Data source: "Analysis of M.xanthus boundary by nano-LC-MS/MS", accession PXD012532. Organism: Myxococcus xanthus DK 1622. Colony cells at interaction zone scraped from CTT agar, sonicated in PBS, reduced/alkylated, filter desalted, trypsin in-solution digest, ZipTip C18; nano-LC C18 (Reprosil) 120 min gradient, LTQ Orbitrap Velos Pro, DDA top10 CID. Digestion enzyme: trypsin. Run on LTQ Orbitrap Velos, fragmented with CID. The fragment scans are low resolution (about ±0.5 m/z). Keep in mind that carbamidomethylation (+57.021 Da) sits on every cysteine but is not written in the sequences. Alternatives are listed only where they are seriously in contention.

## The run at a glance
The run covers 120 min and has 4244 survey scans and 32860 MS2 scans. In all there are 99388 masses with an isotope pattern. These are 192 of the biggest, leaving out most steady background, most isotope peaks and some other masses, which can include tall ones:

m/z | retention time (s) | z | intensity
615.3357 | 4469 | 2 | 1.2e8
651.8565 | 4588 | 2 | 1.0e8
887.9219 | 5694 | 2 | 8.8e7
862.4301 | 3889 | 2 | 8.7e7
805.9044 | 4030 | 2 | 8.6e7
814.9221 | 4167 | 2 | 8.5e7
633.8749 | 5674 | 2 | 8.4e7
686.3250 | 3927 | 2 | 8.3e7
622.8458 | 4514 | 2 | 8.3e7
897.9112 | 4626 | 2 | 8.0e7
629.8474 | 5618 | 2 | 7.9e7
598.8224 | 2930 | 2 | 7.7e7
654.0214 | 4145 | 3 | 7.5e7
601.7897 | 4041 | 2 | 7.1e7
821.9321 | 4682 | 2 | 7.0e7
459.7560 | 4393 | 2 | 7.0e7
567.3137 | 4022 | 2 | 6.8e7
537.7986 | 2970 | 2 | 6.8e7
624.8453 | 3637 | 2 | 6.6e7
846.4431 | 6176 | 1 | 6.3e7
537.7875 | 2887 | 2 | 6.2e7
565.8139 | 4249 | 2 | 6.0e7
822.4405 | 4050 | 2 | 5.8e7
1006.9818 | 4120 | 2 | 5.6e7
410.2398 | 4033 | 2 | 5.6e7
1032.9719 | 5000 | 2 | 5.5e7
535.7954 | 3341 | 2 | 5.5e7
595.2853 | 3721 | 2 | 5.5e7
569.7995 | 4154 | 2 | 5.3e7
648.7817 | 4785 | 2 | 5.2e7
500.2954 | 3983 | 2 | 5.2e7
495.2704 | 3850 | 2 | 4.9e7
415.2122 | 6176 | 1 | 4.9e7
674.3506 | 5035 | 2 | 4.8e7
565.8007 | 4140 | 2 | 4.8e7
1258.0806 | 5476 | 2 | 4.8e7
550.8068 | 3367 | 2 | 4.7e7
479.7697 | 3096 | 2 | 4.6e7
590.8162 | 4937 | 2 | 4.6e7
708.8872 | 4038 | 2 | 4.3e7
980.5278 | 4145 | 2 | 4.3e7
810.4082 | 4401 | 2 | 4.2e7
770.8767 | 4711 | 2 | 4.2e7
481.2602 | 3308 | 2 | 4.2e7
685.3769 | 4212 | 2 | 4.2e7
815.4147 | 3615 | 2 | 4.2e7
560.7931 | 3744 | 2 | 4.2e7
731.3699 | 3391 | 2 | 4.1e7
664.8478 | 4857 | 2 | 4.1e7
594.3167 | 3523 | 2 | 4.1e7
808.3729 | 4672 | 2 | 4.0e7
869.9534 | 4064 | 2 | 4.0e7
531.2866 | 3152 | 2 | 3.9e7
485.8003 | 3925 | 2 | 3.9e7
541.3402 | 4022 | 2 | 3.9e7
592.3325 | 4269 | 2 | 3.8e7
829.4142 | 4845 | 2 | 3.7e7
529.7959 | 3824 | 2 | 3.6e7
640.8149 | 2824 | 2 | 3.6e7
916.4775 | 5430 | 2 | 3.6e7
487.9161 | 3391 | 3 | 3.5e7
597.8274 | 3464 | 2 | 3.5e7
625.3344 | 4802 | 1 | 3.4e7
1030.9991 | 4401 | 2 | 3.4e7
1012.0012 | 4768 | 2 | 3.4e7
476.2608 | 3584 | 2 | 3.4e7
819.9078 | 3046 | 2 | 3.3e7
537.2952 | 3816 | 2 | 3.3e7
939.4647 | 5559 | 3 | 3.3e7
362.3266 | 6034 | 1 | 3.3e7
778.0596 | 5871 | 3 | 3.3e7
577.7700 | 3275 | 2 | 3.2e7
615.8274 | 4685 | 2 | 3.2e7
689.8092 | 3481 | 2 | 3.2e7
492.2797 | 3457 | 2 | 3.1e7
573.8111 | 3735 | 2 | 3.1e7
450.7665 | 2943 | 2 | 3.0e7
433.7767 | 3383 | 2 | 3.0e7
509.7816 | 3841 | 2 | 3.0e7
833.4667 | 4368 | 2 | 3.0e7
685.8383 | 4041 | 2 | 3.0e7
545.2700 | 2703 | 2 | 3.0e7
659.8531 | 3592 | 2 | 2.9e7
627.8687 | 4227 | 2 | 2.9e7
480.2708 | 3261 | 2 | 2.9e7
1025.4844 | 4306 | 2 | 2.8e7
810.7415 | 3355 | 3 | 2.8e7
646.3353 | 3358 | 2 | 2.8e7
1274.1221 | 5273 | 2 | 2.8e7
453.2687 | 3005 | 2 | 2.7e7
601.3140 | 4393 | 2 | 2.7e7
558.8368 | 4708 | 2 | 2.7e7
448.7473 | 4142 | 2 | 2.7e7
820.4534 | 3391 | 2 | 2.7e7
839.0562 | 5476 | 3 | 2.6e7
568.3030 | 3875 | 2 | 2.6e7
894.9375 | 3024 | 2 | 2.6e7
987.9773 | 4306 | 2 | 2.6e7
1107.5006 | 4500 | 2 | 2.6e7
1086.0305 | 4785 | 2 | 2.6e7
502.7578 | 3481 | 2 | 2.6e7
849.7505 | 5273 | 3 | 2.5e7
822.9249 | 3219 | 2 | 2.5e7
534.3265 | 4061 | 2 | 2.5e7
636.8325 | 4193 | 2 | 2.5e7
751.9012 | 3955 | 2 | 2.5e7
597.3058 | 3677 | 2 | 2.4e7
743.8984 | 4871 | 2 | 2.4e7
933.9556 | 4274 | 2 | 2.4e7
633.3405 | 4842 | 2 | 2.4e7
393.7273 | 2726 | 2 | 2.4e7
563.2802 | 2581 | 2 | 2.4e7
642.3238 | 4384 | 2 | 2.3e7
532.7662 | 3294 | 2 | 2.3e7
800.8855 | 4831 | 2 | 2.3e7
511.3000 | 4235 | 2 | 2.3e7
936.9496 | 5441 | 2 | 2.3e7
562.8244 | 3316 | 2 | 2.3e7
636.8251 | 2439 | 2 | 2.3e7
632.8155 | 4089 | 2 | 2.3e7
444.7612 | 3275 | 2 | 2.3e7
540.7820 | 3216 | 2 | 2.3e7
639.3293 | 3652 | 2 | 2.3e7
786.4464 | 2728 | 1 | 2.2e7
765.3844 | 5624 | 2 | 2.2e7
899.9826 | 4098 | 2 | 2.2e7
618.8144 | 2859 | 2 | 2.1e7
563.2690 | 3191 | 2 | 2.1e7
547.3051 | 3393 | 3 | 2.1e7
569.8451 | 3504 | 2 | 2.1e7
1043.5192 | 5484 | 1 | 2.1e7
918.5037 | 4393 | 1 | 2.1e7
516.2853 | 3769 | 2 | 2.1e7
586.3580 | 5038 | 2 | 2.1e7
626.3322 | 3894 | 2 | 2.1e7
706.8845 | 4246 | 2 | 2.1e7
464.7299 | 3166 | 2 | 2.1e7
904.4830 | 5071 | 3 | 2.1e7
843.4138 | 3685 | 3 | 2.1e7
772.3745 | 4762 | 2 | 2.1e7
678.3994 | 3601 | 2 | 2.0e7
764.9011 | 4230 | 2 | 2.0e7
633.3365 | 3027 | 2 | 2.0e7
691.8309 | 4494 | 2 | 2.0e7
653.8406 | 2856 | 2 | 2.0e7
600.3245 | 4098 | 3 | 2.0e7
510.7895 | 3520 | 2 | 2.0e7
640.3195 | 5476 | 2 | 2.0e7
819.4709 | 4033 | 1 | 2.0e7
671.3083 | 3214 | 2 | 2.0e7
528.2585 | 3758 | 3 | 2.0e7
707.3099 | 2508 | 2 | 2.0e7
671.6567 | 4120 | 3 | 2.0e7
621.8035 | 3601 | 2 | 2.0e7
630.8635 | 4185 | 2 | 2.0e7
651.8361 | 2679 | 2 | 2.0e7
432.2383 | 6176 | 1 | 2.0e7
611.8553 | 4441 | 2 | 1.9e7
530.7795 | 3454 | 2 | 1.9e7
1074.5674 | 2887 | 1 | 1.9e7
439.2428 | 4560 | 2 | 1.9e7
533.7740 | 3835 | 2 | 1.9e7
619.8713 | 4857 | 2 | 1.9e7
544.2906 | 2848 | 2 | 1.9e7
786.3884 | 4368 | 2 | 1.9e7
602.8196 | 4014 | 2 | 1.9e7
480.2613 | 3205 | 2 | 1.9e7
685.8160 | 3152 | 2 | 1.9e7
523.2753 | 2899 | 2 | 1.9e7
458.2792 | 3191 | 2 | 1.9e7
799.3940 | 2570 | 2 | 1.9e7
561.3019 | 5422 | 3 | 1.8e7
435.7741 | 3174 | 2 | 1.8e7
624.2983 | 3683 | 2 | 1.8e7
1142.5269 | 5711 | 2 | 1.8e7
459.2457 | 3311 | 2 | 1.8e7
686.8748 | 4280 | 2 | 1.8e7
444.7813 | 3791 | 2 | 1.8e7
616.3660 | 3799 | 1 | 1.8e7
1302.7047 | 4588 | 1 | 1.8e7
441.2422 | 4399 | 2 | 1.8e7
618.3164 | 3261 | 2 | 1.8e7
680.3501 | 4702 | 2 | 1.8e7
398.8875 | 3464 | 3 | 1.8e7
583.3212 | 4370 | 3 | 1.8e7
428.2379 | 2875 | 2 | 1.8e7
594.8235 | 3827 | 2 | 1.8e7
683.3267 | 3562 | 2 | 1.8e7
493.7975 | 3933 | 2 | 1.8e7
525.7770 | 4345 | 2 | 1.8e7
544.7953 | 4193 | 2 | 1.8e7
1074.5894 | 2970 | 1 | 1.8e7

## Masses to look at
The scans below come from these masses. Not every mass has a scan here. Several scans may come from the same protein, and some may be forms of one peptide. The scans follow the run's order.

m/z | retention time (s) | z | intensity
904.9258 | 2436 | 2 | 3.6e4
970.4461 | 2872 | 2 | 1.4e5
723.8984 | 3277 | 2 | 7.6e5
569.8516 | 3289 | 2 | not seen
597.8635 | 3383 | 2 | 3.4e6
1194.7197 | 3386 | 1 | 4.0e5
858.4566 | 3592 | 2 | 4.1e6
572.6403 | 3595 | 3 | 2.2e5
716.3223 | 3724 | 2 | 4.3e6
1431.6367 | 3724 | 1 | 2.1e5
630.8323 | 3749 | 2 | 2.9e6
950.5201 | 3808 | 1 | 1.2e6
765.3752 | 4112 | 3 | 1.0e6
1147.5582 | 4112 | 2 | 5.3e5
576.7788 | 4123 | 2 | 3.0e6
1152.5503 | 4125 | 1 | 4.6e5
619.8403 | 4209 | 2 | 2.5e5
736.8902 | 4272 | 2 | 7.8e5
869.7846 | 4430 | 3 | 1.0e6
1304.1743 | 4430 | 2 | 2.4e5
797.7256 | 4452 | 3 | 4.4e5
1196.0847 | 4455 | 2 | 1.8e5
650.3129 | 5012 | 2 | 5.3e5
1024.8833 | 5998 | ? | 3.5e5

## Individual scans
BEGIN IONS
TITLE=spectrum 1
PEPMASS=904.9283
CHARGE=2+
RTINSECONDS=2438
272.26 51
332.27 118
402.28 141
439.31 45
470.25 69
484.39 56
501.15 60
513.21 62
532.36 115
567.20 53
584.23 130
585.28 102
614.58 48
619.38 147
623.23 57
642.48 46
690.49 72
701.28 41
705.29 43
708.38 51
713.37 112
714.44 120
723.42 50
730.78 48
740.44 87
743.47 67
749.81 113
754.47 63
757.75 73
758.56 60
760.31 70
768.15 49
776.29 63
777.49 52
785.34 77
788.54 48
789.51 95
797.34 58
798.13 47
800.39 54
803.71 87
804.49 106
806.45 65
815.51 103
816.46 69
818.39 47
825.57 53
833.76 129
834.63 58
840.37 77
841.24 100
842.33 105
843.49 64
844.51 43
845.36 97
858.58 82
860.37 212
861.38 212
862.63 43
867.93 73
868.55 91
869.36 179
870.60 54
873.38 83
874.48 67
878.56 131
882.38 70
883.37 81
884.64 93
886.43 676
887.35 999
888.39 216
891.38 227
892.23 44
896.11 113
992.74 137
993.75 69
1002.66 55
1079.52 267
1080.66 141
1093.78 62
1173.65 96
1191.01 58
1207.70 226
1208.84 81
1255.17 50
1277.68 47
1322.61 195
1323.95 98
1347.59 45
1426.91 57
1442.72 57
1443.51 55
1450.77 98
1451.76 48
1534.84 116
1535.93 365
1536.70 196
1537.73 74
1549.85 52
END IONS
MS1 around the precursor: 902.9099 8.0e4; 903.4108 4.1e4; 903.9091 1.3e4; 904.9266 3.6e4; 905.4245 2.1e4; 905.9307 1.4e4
Identified fragments:
- y3, 332.27
- y5, 532.36
- y6, 619.38
- y7, 690.49
- y8, 804.49
- y9, 891.38
- y10, 992.74
- y11, 1079.52
- y12, 1207.70
- y13, 1322.61
- y14, 1450.77
- y15, 1549.85
- y16++, 841.24
- b12, 1277.68
- b15, 1534.84
- b4-NH3, 470.25
- b5-H2O, 584.23
- b6-NH3, 713.37
- b7-NH3, 800.39
- b11-NH3, 1173.65
- b13-NH3, 1347.59
- a7, 789.51
- parent-H2O++, 896.11
- y9 isotope, 892.23
- y10 isotope, 993.75
- y11 isotope, 1080.66
- y12 isotope, 1208.84
- y14 isotope, 1451.76
Interpretation: QMVQDQSTSNASSIGQK
Confidence: 99%
Also possible: none close

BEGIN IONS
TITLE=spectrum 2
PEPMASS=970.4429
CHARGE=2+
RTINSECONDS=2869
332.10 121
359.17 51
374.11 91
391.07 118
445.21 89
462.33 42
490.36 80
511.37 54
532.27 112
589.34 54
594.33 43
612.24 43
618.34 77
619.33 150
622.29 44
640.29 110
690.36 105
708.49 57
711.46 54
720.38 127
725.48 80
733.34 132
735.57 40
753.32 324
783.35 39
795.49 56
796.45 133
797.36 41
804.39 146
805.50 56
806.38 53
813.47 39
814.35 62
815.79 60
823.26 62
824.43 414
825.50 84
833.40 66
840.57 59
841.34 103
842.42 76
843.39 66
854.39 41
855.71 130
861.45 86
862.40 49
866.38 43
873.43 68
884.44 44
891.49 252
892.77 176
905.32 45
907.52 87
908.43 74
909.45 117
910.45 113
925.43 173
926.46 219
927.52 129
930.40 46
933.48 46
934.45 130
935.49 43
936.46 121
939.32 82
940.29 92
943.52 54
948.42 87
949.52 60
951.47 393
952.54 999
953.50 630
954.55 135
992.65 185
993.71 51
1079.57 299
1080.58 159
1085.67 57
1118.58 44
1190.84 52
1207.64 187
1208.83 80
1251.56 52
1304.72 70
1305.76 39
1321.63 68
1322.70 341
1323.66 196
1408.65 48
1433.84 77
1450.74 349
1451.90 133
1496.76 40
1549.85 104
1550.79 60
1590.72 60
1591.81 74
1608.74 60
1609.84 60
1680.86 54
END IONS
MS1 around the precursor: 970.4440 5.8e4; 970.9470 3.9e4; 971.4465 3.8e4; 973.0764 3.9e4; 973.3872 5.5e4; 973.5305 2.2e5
Relative to scan 1, the neutral mass is about 131.03 Da heavier. Recurring here: scan 1's y8, y9, y10, y11, y12, y13, y14 and y15. Shifted by that mass: scan 1's b12 to 1408.65 (b13 here).
Identified fragments:
- y3, 332.10
- y4, 445.21
- y5, 532.27
- y6, 619.33
- y7, 690.36
- y8, 804.39
- y9, 891.49
- y10, 992.65
- y11, 1079.57
- y12, 1207.64
- y13, 1322.70
- y14, 1450.74
- y15, 1549.85
- y16, 1680.86
- b3, 391.07
- b4, 490.36
- b5, 618.34
- b6, 733.34
- b7, 861.45
- b8, 948.42
- b12, 1321.63
- b13, 1408.65
- b15, 1608.74
- y9-H2O, 873.43
- b3-NH3, 374.11
- b8-H2O, 930.40
- b10-H2O, 1118.58
- b15-H2O, 1590.72
- a4, 462.33
- a7, 833.40
- y8 isotope, 805.50
- b7 isotope, 862.40
- b8 isotope, 949.52
- y10 isotope, 993.71
- y11 isotope, 1080.58
- y12 isotope, 1208.83
- y13 isotope, 1323.66
- y14 isotope, 1451.90
- y15 isotope, 1550.79
- b15 isotope, 1609.84
Interpretation: MQMVQDQSTSNASSIGQK
Confidence: 99%
Also possible: none close

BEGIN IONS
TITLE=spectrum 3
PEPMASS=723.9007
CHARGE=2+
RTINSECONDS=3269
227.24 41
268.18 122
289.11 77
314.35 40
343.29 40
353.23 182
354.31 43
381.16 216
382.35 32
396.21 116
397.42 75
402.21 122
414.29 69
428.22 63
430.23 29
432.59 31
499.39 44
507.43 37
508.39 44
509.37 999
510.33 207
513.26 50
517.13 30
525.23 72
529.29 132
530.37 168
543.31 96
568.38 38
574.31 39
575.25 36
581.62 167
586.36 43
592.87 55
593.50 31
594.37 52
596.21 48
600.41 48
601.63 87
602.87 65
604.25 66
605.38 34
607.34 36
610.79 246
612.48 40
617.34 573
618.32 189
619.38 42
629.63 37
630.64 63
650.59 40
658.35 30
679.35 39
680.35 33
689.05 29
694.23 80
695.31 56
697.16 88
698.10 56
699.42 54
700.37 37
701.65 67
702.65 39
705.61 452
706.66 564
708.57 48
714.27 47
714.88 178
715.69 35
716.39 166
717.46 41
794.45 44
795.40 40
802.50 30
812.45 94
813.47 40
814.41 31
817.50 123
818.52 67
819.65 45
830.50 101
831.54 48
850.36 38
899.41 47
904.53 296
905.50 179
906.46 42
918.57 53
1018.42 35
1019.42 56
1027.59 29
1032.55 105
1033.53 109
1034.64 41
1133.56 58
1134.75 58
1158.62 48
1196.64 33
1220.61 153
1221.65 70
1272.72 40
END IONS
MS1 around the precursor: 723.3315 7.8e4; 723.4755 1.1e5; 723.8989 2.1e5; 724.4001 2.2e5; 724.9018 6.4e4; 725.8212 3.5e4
Identified fragments:
- y2, 289.11
- y3, 402.21
- y4, 530.37
- y5, 617.34
- y6, 716.39
- y7, 817.50
- y8, 904.53
- y9, 1032.55
- y10, 1133.56
- y11, 1220.61
- y11++, 610.79
- b2, 227.24
- b3, 314.35
- b5, 543.31
- b8, 830.50
- b11, 1158.62
- b12, 1272.72
- y4-NH3, 513.26
- y5-NH3, 600.41
- y6-NH3, 699.42
- b5-H2O, 525.23
- b7-NH3, 714.27
- b8-H2O, 812.45
- b9-H2O, 899.41
- b10-H2O, 1027.59
- a8, 802.50
- parent-H2O++, 714.88
- y5 isotope, 618.32
- y6 isotope, 717.46
- y7 isotope, 818.52
- b8 isotope, 831.54
- y8 isotope, 905.50
- y11 isotope, 1221.65
Interpretation: LLSTQSTVSQLNR
Confidence: 99%
Also possible: none close

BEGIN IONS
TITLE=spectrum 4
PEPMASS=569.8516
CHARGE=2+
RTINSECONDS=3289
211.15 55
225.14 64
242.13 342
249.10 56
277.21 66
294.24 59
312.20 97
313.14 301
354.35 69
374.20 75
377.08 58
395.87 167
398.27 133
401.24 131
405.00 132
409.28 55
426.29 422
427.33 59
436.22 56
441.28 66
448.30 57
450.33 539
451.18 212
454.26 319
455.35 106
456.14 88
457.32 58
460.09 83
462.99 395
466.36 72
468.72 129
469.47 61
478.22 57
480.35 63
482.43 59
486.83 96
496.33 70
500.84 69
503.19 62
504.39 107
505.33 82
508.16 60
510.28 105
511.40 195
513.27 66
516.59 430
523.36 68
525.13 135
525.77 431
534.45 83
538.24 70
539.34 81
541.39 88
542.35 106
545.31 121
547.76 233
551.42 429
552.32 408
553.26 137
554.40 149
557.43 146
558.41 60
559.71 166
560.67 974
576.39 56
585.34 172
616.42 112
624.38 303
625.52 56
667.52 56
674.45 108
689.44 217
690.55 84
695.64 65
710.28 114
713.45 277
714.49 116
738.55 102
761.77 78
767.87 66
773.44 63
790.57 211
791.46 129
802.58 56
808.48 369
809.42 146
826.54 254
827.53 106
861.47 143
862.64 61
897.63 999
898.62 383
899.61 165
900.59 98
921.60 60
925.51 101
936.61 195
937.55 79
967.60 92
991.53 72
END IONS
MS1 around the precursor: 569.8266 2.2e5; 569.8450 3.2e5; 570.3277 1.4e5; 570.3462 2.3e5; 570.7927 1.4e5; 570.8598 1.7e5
Identified fragments:
- y4, 401.24
- y6, 585.34
- y7, 713.45
- y8, 826.54
- y9, 897.63
- b2, 242.13
- b3, 313.14
- b4, 426.29
- b5, 554.40
- b7, 738.55
- b9, 936.61
- b2-NH3, 225.14
- b4-NH3, 409.28
- a4, 398.27
- parent-H2O++, 560.67
- b4 isotope, 427.33
- y7 isotope, 714.49
- y8 isotope, 827.53
- y9 isotope, 898.62
- b9 isotope, 937.55
Interpretation: LQAIKPSPTLA
Confidence: 90%
Also possible: none close

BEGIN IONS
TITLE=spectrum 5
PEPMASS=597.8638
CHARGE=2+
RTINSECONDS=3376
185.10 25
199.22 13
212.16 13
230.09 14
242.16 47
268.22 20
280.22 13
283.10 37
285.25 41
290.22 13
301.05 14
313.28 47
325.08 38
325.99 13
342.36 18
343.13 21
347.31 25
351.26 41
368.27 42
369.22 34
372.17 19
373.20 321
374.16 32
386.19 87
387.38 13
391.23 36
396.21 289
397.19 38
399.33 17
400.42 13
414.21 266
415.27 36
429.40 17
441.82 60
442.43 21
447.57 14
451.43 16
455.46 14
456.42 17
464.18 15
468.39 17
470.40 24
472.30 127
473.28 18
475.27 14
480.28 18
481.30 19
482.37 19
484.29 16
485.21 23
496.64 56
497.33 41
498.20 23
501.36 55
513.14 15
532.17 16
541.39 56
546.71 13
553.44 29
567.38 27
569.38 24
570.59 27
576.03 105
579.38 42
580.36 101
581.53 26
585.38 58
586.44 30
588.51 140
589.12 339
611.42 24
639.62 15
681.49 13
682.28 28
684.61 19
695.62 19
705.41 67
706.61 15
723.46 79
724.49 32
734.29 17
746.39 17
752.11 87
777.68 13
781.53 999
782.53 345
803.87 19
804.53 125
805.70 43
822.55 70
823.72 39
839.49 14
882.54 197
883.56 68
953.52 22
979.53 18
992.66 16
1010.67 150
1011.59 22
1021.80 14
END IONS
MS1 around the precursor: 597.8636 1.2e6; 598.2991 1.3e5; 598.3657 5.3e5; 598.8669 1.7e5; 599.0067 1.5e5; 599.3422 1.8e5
Identified fragments:
- y3, 373.20
- y4, 472.30
- y5, 585.38
- y7, 781.53
- y7++, 391.23
- y8, 882.54
- y8++, 441.82
- y9, 953.52
- y10, 1010.67
- y11++, 541.39
- b2, 185.10
- b3, 242.16
- b4, 313.28
- b5, 414.21
- b8, 723.46
- b9, 822.55
- y5-H2O, 567.38
- b5-H2O, 396.21
- b8-H2O, 705.41
- b9-H2O, 804.53
- a4, 285.25
- a5, 386.19
- parent-H2O++, 589.12
- y3 isotope, 374.16
- b5-H2O isotope, 397.19
- b5 isotope, 415.27
- y4 isotope, 473.28
- y5 isotope, 586.44
- b8-H2O isotope, 706.61
- b8 isotope, 724.49
- y7 isotope, 782.53
- b9-H2O isotope, 805.70
- b9 isotope, 823.72
- y8 isotope, 883.56
- y10 isotope, 1011.59
Interpretation: LAGATPVIVPTR
Confidence: 99%
Also possible: none close

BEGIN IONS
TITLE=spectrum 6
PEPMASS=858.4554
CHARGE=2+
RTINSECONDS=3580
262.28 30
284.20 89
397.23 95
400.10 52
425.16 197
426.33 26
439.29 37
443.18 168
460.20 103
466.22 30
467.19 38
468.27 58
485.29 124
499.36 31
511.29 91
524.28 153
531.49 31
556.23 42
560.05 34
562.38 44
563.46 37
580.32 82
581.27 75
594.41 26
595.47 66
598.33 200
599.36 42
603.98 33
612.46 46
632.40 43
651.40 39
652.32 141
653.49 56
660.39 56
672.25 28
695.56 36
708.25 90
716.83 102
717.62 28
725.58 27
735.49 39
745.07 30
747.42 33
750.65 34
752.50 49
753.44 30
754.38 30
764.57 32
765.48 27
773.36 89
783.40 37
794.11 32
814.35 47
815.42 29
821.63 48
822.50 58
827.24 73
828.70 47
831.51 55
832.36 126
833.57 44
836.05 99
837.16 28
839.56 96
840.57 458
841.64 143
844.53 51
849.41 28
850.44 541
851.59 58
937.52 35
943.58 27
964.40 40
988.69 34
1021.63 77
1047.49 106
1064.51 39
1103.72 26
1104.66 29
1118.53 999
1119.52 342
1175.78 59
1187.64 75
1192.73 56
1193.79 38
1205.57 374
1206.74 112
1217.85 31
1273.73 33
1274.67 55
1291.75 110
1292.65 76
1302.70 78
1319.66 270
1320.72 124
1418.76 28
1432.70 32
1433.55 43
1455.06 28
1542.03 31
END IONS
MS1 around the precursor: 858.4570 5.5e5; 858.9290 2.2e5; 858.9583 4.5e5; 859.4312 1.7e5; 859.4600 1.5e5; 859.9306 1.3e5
Identified fragments:
- y2, 262.28
- y3, 425.16
- y4, 524.28
- y6, 652.32
- y8, 850.44
- y9, 964.40
- y10, 1021.63
- y11, 1118.53
- y12, 1205.57
- y13, 1319.66
- y14, 1432.70
- y14++, 716.83
- y15++, 773.36
- b3, 284.20
- b4, 397.23
- b5, 511.29
- b6, 598.33
- b8, 752.50
- b11, 1064.51
- b13, 1192.73
- b14, 1291.75
- y8-H2O, 832.36
- y12-H2O, 1187.64
- b6-H2O, 580.32
- b11-NH3, 1047.49
- b14-H2O, 1273.73
- b14-NH3, 1274.67
- y3 isotope, 426.33
- b6 isotope, 599.36
- y6 isotope, 653.49
- y8 isotope, 851.59
- y11 isotope, 1119.52
- b13 isotope, 1193.79
- y12 isotope, 1206.74
- b14 isotope, 1292.65
- y13 isotope, 1320.72
Interpretation: AVIINSPGNPTGAVYSR
Confidence: 99%
Also possible: none close

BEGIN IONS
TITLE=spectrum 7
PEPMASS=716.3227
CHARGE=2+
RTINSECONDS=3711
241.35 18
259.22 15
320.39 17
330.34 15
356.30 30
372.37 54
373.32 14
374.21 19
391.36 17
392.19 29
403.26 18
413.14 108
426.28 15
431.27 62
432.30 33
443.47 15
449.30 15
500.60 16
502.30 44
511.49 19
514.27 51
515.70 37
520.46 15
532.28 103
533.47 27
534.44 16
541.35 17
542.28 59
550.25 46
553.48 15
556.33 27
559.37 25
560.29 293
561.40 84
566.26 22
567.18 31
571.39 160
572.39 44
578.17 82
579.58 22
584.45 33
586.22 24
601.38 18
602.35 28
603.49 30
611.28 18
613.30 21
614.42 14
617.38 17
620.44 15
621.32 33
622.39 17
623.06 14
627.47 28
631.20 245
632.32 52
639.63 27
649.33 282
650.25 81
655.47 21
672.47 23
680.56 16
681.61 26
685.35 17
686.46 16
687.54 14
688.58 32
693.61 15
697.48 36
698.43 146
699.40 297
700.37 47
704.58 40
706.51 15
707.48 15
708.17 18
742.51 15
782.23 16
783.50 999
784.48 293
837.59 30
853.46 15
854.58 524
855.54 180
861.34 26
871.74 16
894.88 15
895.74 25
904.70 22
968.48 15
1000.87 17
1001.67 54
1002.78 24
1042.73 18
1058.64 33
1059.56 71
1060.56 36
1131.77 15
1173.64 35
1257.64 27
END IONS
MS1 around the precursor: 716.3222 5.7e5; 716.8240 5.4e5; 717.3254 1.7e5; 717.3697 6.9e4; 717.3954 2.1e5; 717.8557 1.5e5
Identified fragments:
- y5, 571.39
- y7, 783.50
- y8, 854.58
- y9, 1001.67
- y10, 1058.64
- y11, 1173.64
- b4, 431.27
- b5, 578.17
- b6, 649.33
- b8, 861.34
- b12, 1257.64
- y8-NH3, 837.59
- b3-H2O, 356.30
- b4-H2O, 413.14
- b5-H2O, 560.29
- b6-H2O, 631.20
- a5, 550.25
- a6, 621.32
- b5-H2O isotope, 561.40
- y5 isotope, 572.39
- b6-H2O isotope, 632.32
- b6 isotope, 650.25
- y7 isotope, 784.48
- y8 isotope, 855.54
- y9 isotope, 1002.78
Interpretation: EEDGFAPDPDAIR
Confidence: 99%
Also possible: none close

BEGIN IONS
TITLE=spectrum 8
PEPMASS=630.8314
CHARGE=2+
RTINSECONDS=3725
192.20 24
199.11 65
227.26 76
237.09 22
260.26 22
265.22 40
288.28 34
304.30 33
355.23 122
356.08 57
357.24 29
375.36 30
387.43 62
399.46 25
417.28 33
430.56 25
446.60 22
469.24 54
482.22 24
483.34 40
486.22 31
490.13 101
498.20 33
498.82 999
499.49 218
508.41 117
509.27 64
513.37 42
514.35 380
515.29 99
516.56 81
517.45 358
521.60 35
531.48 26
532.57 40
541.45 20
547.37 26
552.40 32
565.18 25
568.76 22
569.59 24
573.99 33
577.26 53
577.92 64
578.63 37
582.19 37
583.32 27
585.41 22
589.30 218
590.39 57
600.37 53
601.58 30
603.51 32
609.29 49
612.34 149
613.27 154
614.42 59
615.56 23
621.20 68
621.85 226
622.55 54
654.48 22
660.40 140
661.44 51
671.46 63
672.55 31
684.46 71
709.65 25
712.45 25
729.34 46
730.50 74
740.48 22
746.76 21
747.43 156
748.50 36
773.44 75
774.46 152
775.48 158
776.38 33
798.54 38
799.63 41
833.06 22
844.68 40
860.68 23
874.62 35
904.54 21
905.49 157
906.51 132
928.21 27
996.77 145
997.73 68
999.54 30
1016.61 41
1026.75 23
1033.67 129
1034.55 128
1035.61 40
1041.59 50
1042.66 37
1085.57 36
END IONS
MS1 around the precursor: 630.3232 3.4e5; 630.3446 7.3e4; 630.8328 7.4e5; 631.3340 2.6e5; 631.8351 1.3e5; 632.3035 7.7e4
Identified fragments:
- y2, 288.28
- y3, 417.28
- y4, 514.35
- y6, 684.46
- y7, 798.54
- y9, 996.77
- y9++, 498.82
- b2, 265.22
- b5, 577.26
- b7, 747.43
- b7-H2O, 729.34
- a2, 237.09
- parent-H2O++, 621.85
- y4 isotope, 515.29
- b7 isotope, 748.50
- y9 isotope, 997.73
Interpretation: YTPTNGIPELR
Confidence: 98%
Also possible: none close

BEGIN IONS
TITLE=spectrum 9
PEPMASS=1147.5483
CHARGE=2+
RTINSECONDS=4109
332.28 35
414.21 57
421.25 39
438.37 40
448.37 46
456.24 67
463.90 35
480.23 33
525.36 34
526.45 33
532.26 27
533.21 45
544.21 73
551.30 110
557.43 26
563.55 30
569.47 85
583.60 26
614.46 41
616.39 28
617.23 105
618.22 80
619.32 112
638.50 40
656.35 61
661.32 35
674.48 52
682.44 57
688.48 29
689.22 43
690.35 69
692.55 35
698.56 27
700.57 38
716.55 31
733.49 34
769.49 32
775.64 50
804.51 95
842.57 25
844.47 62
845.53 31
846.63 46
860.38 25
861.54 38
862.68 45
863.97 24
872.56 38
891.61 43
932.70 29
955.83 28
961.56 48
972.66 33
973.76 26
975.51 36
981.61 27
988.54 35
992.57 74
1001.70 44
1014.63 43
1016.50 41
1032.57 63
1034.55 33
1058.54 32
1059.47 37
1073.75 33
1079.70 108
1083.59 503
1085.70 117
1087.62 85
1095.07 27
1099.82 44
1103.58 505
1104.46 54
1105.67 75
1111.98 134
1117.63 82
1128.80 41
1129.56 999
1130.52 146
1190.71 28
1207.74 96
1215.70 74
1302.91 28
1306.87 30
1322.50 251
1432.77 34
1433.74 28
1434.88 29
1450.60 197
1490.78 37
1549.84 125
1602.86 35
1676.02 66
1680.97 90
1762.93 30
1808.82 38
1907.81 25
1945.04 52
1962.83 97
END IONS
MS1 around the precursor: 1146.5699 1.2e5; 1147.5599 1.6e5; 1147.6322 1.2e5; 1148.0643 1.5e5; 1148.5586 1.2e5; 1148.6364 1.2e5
Relative to scan 2, the neutral mass is about 354.21 Da heavier. Shared peaks include scan 2's y9, y10, y11, y12, y13, y14, y15 and y16. Shifted by that mass: that scan's b4 to 844.47 (b8 here), b5 to 972.66 (b9 here), b6 to 1087.62 (b10 here), b7 to 1215.70 (b11 here), b12 to 1676.02 (b16 here).
Identified fragments:
- y3, 332.28
- y5, 532.26
- y6, 619.32
- y7, 690.35
- y8, 804.51
- y9, 891.61
- y10, 992.57
- y11, 1079.70
- y12, 1207.74
- y13, 1322.50
- y14, 1450.60
- y15, 1549.84
- y16, 1680.97
- y17, 1808.82
- b6, 614.46
- b8, 844.47
- b9, 972.66
- b10, 1087.62
- b11, 1215.70
- b14, 1490.78
- b16, 1676.02
- b17, 1762.93
- b19, 1962.83
- y10-NH3, 975.51
- y12-NH3, 1190.71
- y14-H2O, 1432.77
- b19-H2O, 1945.04
- b8 isotope, 845.53
- b9 isotope, 973.76
Interpretation: LLAGMQMVQDQSTSNASSIGQK
Confidence: 90%
Also possible: none close

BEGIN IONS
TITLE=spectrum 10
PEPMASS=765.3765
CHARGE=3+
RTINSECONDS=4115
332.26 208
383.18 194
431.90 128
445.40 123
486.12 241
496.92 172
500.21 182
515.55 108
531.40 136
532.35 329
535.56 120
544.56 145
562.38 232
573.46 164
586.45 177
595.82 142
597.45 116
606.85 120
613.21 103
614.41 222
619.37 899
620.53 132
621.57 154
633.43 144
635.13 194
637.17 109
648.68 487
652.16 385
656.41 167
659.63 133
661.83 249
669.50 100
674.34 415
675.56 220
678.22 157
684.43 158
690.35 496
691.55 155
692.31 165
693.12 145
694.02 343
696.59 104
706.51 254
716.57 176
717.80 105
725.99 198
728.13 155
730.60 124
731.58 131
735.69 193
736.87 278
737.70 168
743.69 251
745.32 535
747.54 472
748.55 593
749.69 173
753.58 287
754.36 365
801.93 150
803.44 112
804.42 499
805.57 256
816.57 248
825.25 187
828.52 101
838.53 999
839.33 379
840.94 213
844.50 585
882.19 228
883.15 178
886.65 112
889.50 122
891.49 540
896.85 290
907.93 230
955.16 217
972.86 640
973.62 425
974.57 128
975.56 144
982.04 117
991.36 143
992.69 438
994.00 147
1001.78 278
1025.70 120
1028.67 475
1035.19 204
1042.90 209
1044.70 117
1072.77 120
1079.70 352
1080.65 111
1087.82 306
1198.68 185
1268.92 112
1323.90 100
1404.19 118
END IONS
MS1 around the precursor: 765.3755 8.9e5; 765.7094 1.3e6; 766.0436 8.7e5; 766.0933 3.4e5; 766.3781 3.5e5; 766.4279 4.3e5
The same neutral mass as scan 9, at another charge and at about the same time. Recurring here: that scan's y3, y5, y6, y7, y8, y9, y10 and y11.
Identified fragments:
- y3, 332.26
- y4, 445.40
- y5, 532.35
- y6, 619.37
- y7, 690.35
- y8, 804.42
- y9, 891.49
- y10, 992.69
- y11, 1079.70
- y13++, 661.83
- y14++, 725.99
- y16++, 840.94
- b6, 614.41
- b7, 745.32
- b8, 844.50
- b12++, 652.16
- b16++, 838.53
- b17++, 882.19
- b19++, 982.04
- y10-NH3, 975.56
- y6 isotope, 620.53
- y8 isotope, 805.57
- y11 isotope, 1080.65
Interpretation: LLAGMQMVQDQSTSNASSIGQK
Confidence: 99%
Also possible: none close

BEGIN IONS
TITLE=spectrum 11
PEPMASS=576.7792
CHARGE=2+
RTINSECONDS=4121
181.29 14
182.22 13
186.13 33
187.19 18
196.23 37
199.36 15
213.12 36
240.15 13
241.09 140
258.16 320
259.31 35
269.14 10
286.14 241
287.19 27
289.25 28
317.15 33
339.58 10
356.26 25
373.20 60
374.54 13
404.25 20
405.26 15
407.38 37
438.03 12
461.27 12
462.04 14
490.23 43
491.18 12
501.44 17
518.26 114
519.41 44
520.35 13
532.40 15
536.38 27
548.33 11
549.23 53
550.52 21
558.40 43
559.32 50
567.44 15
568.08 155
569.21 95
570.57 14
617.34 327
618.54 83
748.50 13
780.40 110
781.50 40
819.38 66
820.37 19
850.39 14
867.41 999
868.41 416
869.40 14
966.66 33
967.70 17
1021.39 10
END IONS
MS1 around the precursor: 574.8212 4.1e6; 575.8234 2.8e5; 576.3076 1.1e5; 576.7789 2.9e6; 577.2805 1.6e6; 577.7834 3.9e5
Identified fragments:
- y5, 617.34
- y6, 780.40
- y7, 867.41
- b2, 286.14
- b3, 373.20
- b4, 536.38
- b4-H2O, 518.26
- a2, 258.16
- parent-H2O++, 568.08
- b4-H2O isotope, 519.41
- y5 isotope, 618.54
- y6 isotope, 781.50
- y7 isotope, 868.41
Interpretation: WVSYPDMVR
Confidence: 99%
Also possible: none close

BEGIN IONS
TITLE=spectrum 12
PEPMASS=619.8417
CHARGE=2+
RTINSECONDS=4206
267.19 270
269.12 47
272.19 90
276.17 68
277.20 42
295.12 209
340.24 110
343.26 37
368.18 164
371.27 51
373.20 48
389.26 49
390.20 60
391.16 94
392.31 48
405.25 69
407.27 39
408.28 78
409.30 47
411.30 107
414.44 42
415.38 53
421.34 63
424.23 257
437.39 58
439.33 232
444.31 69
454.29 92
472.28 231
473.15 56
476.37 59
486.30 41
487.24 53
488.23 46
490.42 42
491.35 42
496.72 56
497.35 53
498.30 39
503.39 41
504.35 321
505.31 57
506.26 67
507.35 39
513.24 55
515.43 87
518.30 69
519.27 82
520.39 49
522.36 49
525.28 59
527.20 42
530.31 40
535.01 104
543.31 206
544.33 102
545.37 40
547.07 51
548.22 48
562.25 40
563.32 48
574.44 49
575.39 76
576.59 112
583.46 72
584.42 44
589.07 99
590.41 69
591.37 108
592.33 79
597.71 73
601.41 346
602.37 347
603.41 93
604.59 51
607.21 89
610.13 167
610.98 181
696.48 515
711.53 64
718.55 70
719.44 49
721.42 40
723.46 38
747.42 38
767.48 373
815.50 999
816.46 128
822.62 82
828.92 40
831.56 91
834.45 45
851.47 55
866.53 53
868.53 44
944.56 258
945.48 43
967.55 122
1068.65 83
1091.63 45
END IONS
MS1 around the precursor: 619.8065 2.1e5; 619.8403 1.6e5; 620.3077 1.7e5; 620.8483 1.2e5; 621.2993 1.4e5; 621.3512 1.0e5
Identified fragments:
- y2, 272.19
- y3, 371.27
- y6, 696.48
- y7, 767.48
- y8, 866.53
- y10, 1068.65
- y10++, 535.01
- y11++, 591.37
- b4, 373.20
- b5, 472.28
- b6, 543.31
- b9, 868.53
- b10, 967.55
- b5-H2O, 454.29
- b6-H2O, 525.28
- a5, 444.31
- parent-H2O++, 610.98
- b5 isotope, 473.15
Interpretation: GISDVAPDLVPR
Confidence: 99%
Also possible: none close

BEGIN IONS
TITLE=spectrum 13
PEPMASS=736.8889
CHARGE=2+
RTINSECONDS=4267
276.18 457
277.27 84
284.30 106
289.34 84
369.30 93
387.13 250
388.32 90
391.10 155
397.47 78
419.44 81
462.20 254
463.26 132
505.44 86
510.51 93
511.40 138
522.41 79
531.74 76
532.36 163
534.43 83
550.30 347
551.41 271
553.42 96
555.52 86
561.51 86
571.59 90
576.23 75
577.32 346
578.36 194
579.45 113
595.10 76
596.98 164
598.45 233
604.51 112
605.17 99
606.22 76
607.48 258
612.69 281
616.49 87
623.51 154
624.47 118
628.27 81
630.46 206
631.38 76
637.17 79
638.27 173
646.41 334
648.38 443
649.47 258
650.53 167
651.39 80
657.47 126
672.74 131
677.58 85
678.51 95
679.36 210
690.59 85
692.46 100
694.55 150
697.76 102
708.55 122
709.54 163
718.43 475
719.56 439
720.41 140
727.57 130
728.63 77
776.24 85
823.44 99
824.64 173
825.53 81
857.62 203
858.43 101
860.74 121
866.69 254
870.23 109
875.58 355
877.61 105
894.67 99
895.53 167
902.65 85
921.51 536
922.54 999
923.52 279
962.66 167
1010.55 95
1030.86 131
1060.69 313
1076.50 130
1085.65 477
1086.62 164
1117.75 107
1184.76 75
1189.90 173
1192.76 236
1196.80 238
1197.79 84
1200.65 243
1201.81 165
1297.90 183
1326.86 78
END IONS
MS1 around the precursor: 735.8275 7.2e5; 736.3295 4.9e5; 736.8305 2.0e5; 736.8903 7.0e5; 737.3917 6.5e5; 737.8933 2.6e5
Relative to scan 6, this peptide measures about 243.13 Da lighter. Recurring here: that scan's b3, b4, b5, b6 and b13. Shifted by that mass: that scan's y8 to 607.48 (y6 here), y11 to 875.58 (y9 here), y12 to 962.66 (y10 here), y13 to 1076.50 (y11 here).
Identified fragments:
- y5, 510.51
- y6, 607.48
- y9, 875.58
- y10, 962.66
- y11, 1076.50
- b3, 284.30
- b4, 397.47
- b5, 511.40
- b6, 598.45
- b9, 866.69
- b13, 1192.76
- b7-H2O, 677.58
- b7-NH3, 678.51
Interpretation: AVIINSPGNPTGAVY
Confidence: 80%
Also possible: none close

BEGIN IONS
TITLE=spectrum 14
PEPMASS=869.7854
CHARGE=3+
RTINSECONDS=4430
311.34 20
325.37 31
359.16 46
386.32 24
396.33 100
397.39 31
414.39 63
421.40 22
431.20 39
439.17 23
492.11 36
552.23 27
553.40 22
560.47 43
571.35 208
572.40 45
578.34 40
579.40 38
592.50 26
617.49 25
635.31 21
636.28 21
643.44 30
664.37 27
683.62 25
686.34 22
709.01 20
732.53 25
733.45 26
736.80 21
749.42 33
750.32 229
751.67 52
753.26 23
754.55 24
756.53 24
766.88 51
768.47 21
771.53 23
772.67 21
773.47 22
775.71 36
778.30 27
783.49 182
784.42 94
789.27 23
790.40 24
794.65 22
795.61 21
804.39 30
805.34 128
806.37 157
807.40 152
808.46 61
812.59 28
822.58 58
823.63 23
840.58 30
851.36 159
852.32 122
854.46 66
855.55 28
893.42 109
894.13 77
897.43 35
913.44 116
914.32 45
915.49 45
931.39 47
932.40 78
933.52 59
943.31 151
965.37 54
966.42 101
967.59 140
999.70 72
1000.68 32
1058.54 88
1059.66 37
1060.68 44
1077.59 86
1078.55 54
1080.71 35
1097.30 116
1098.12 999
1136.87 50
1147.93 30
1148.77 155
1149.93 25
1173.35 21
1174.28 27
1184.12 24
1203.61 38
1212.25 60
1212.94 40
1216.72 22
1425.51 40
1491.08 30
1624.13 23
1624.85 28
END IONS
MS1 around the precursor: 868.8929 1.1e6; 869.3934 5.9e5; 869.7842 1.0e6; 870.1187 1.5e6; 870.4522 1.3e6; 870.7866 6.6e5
Compared with scan 7, this peptide measures about 1175.70 Da heavier. Recurring here: scan 7's y5, y7, y8 and y10.
Identified fragments:
- y5, 571.35
- y6, 686.34
- y7, 783.49
- y8, 854.46
- y10, 1058.54
- y16++, 893.42
- y17++, 943.31
- y18++, 999.70
- y20++, 1097.30
- y23++, 1212.25
- b5, 414.39
- b9, 822.58
- b18++, 913.44
- b5-H2O, 396.33
- b5-H2O isotope, 397.39
- y5 isotope, 572.40
- y7 isotope, 784.42
- b9 isotope, 823.63
- y8 isotope, 855.55
- y10 isotope, 1059.66
Interpretation: LAGATPVIVPTREEDGFAPDPDAIR
Confidence: 99%
Also possible: none close

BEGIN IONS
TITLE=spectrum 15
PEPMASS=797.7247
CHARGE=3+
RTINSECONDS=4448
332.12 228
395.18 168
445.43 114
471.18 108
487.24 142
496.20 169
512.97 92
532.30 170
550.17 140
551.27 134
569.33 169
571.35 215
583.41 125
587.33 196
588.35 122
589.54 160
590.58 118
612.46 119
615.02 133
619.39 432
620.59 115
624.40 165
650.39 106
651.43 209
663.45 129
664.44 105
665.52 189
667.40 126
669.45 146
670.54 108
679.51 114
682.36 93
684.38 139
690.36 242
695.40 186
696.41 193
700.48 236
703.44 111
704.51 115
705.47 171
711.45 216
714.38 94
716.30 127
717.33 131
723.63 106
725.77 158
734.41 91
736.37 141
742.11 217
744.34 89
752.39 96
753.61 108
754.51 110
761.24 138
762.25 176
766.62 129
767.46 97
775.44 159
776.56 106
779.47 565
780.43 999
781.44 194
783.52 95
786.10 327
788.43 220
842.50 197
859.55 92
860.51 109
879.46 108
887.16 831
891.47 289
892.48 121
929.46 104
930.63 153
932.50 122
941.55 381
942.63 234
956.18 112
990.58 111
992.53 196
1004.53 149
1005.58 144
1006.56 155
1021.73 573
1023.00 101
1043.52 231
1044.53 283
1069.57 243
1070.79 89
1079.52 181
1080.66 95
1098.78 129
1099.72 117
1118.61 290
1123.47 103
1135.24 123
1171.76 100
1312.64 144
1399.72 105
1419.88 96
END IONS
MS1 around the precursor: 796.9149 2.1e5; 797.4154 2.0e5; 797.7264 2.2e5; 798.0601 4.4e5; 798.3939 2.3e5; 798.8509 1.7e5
Compared with scan 2, this peptide measures about 451.28 Da heavier. The peaks in common include scan 2's y3, y4, y5, y6, y7, y9, y10 and y11. Shifted by that mass: that scan's b4 to 941.55 (b9 here), b5 to 1069.57 (b10 here), b7 to 1312.64 (b12 here), b8 to 1399.72 (b13 here).
Identified fragments:
- y3, 332.12
- y4, 445.43
- y5, 532.30
- y6, 619.39
- y7, 690.36
- y9, 891.47
- y10, 992.53
- y11, 1079.52
- y14++, 725.77
- y15++, 775.44
- b6, 583.41
- b7, 711.45
- b9, 941.55
- b10, 1069.57
- b12, 1312.64
- b13, 1399.72
- b13++, 700.48
- b17++, 887.16
- b18++, 930.63
- b20-H2O++, 1021.73
- b8 or b16-H2O++, 842.50
- y9 isotope, 892.48
- b9 isotope, 942.63
- y11 isotope, 1080.66
Interpretation: PLVAAMQMVQDQSTSNASSIGQK
Confidence: 85%
Also possible: none close

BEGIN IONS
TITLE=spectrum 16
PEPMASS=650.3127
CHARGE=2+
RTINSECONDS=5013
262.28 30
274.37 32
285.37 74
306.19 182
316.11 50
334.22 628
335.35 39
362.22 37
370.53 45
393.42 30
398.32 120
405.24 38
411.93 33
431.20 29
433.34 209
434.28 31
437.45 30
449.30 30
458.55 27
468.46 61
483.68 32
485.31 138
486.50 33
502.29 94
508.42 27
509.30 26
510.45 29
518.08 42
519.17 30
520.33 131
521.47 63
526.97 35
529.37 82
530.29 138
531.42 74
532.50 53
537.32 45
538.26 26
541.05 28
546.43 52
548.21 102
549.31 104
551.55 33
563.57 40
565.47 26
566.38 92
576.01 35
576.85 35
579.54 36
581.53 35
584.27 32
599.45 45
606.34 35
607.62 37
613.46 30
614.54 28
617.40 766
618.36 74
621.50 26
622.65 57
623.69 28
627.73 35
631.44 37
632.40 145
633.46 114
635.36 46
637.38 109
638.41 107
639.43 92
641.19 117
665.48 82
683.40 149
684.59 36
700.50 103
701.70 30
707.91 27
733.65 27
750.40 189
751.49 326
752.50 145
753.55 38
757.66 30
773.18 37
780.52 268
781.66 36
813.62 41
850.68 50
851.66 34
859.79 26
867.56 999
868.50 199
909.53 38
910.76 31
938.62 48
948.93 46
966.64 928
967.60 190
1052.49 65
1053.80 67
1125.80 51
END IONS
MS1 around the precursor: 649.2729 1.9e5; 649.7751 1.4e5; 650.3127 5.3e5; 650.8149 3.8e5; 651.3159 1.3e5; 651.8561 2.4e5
Relative to scan 11, this peptide measures about 147.07 Da heavier. The peaks in common include that scan's y5 and y7. Moved by the same mass: that scan's b2 to 433.34 (b3 here), b4 to 683.40 (b5 here).
Identified fragments:
- y2, 274.37
- y5, 617.40
- y7, 867.56
- y8, 966.64
- b2, 334.22
- b3, 433.34
- b5, 683.40
- y5-H2O, 599.45
- b5-H2O, 665.48
- a2, 306.19
- b4-H2O or y4-H2O, 502.29
- y4 or b4, 520.33
- y6 or b6, 780.52
- y5 isotope, 618.36
- b5 isotope, 684.59
- y7 isotope, 868.50
- y8 isotope, 967.60
Interpretation: FWVSYPDMVR
Confidence: 99%
Also possible: none close

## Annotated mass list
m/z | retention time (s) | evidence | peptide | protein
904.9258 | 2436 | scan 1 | QMVQDQSTSNASSIGQK | Aminotransferase (Q1D6Z0)
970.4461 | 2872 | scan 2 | MQMVQDQSTSNASSIGQK | Aminotransferase (Q1D6Z0)
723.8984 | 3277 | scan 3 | LLSTQSTVSQLNR | Patatin-like phospholipase family protein (Q1D4F3)
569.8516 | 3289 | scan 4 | LQAIKPSPTLA | Aminotransferase (Q1D6Z0)
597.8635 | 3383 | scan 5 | LAGATPVIVPTR | Aminotransferase (Q1D6Z0)
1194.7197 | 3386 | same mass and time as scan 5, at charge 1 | LAGATPVIVPTR | Aminotransferase (Q1D6Z0)
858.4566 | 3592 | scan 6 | AVIINSPGNPTGAVYSR | Aminotransferase (Q1D6Z0)
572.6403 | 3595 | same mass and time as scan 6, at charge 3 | AVIINSPGNPTGAVYSR | Aminotransferase (Q1D6Z0)
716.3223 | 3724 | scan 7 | EEDGFAPDPDAIR | Aminotransferase (Q1D6Z0)
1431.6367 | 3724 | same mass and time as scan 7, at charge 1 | EEDGFAPDPDAIR | Aminotransferase (Q1D6Z0)
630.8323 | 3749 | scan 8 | YTPTNGIPELR | Aminotransferase (Q1D6Z0)
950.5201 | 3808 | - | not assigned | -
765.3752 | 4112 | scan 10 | LLAGMQMVQDQSTSNASSIGQK | Aminotransferase (Q1D6Z0)
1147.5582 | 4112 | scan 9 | LLAGMQMVQDQSTSNASSIGQK | Aminotransferase (Q1D6Z0)
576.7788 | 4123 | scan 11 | WVSYPDMVR | Aminotransferase (Q1D6Z0)
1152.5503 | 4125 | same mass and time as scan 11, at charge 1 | WVSYPDMVR | Aminotransferase (Q1D6Z0)
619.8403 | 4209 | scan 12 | GISDVAPDLVPR | Aminotransferase (Q1D6Z0)
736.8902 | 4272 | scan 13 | AVIINSPGNPTGAVY (uncertain) | Aminotransferase (Q1D6Z0), if the peptide is right
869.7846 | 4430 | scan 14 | LAGATPVIVPTREEDGFAPDPDAIR | Aminotransferase (Q1D6Z0)
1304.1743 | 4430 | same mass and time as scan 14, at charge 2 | LAGATPVIVPTREEDGFAPDPDAIR | Aminotransferase (Q1D6Z0)
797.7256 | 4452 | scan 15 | PLVAAMQMVQDQSTSNASSIGQK | -
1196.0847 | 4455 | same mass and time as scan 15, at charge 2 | PLVAAMQMVQDQSTSNASSIGQK | -
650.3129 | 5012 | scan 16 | FWVSYPDMVR | Aminotransferase (Q1D6Z0)
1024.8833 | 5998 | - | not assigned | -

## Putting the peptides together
- Scans 1, 2, 4, 5, 6, 7, 8, 9, 10, 11, 12, 14 and 16: 12 peptides of Aminotransferase (MXAN_3386, Q1D6Z0). These scans cover residues 7-17, 63-73, 123-157, 166-182, 216-227 and 254-275 of its 396 residues. Scan 13 may belong here too.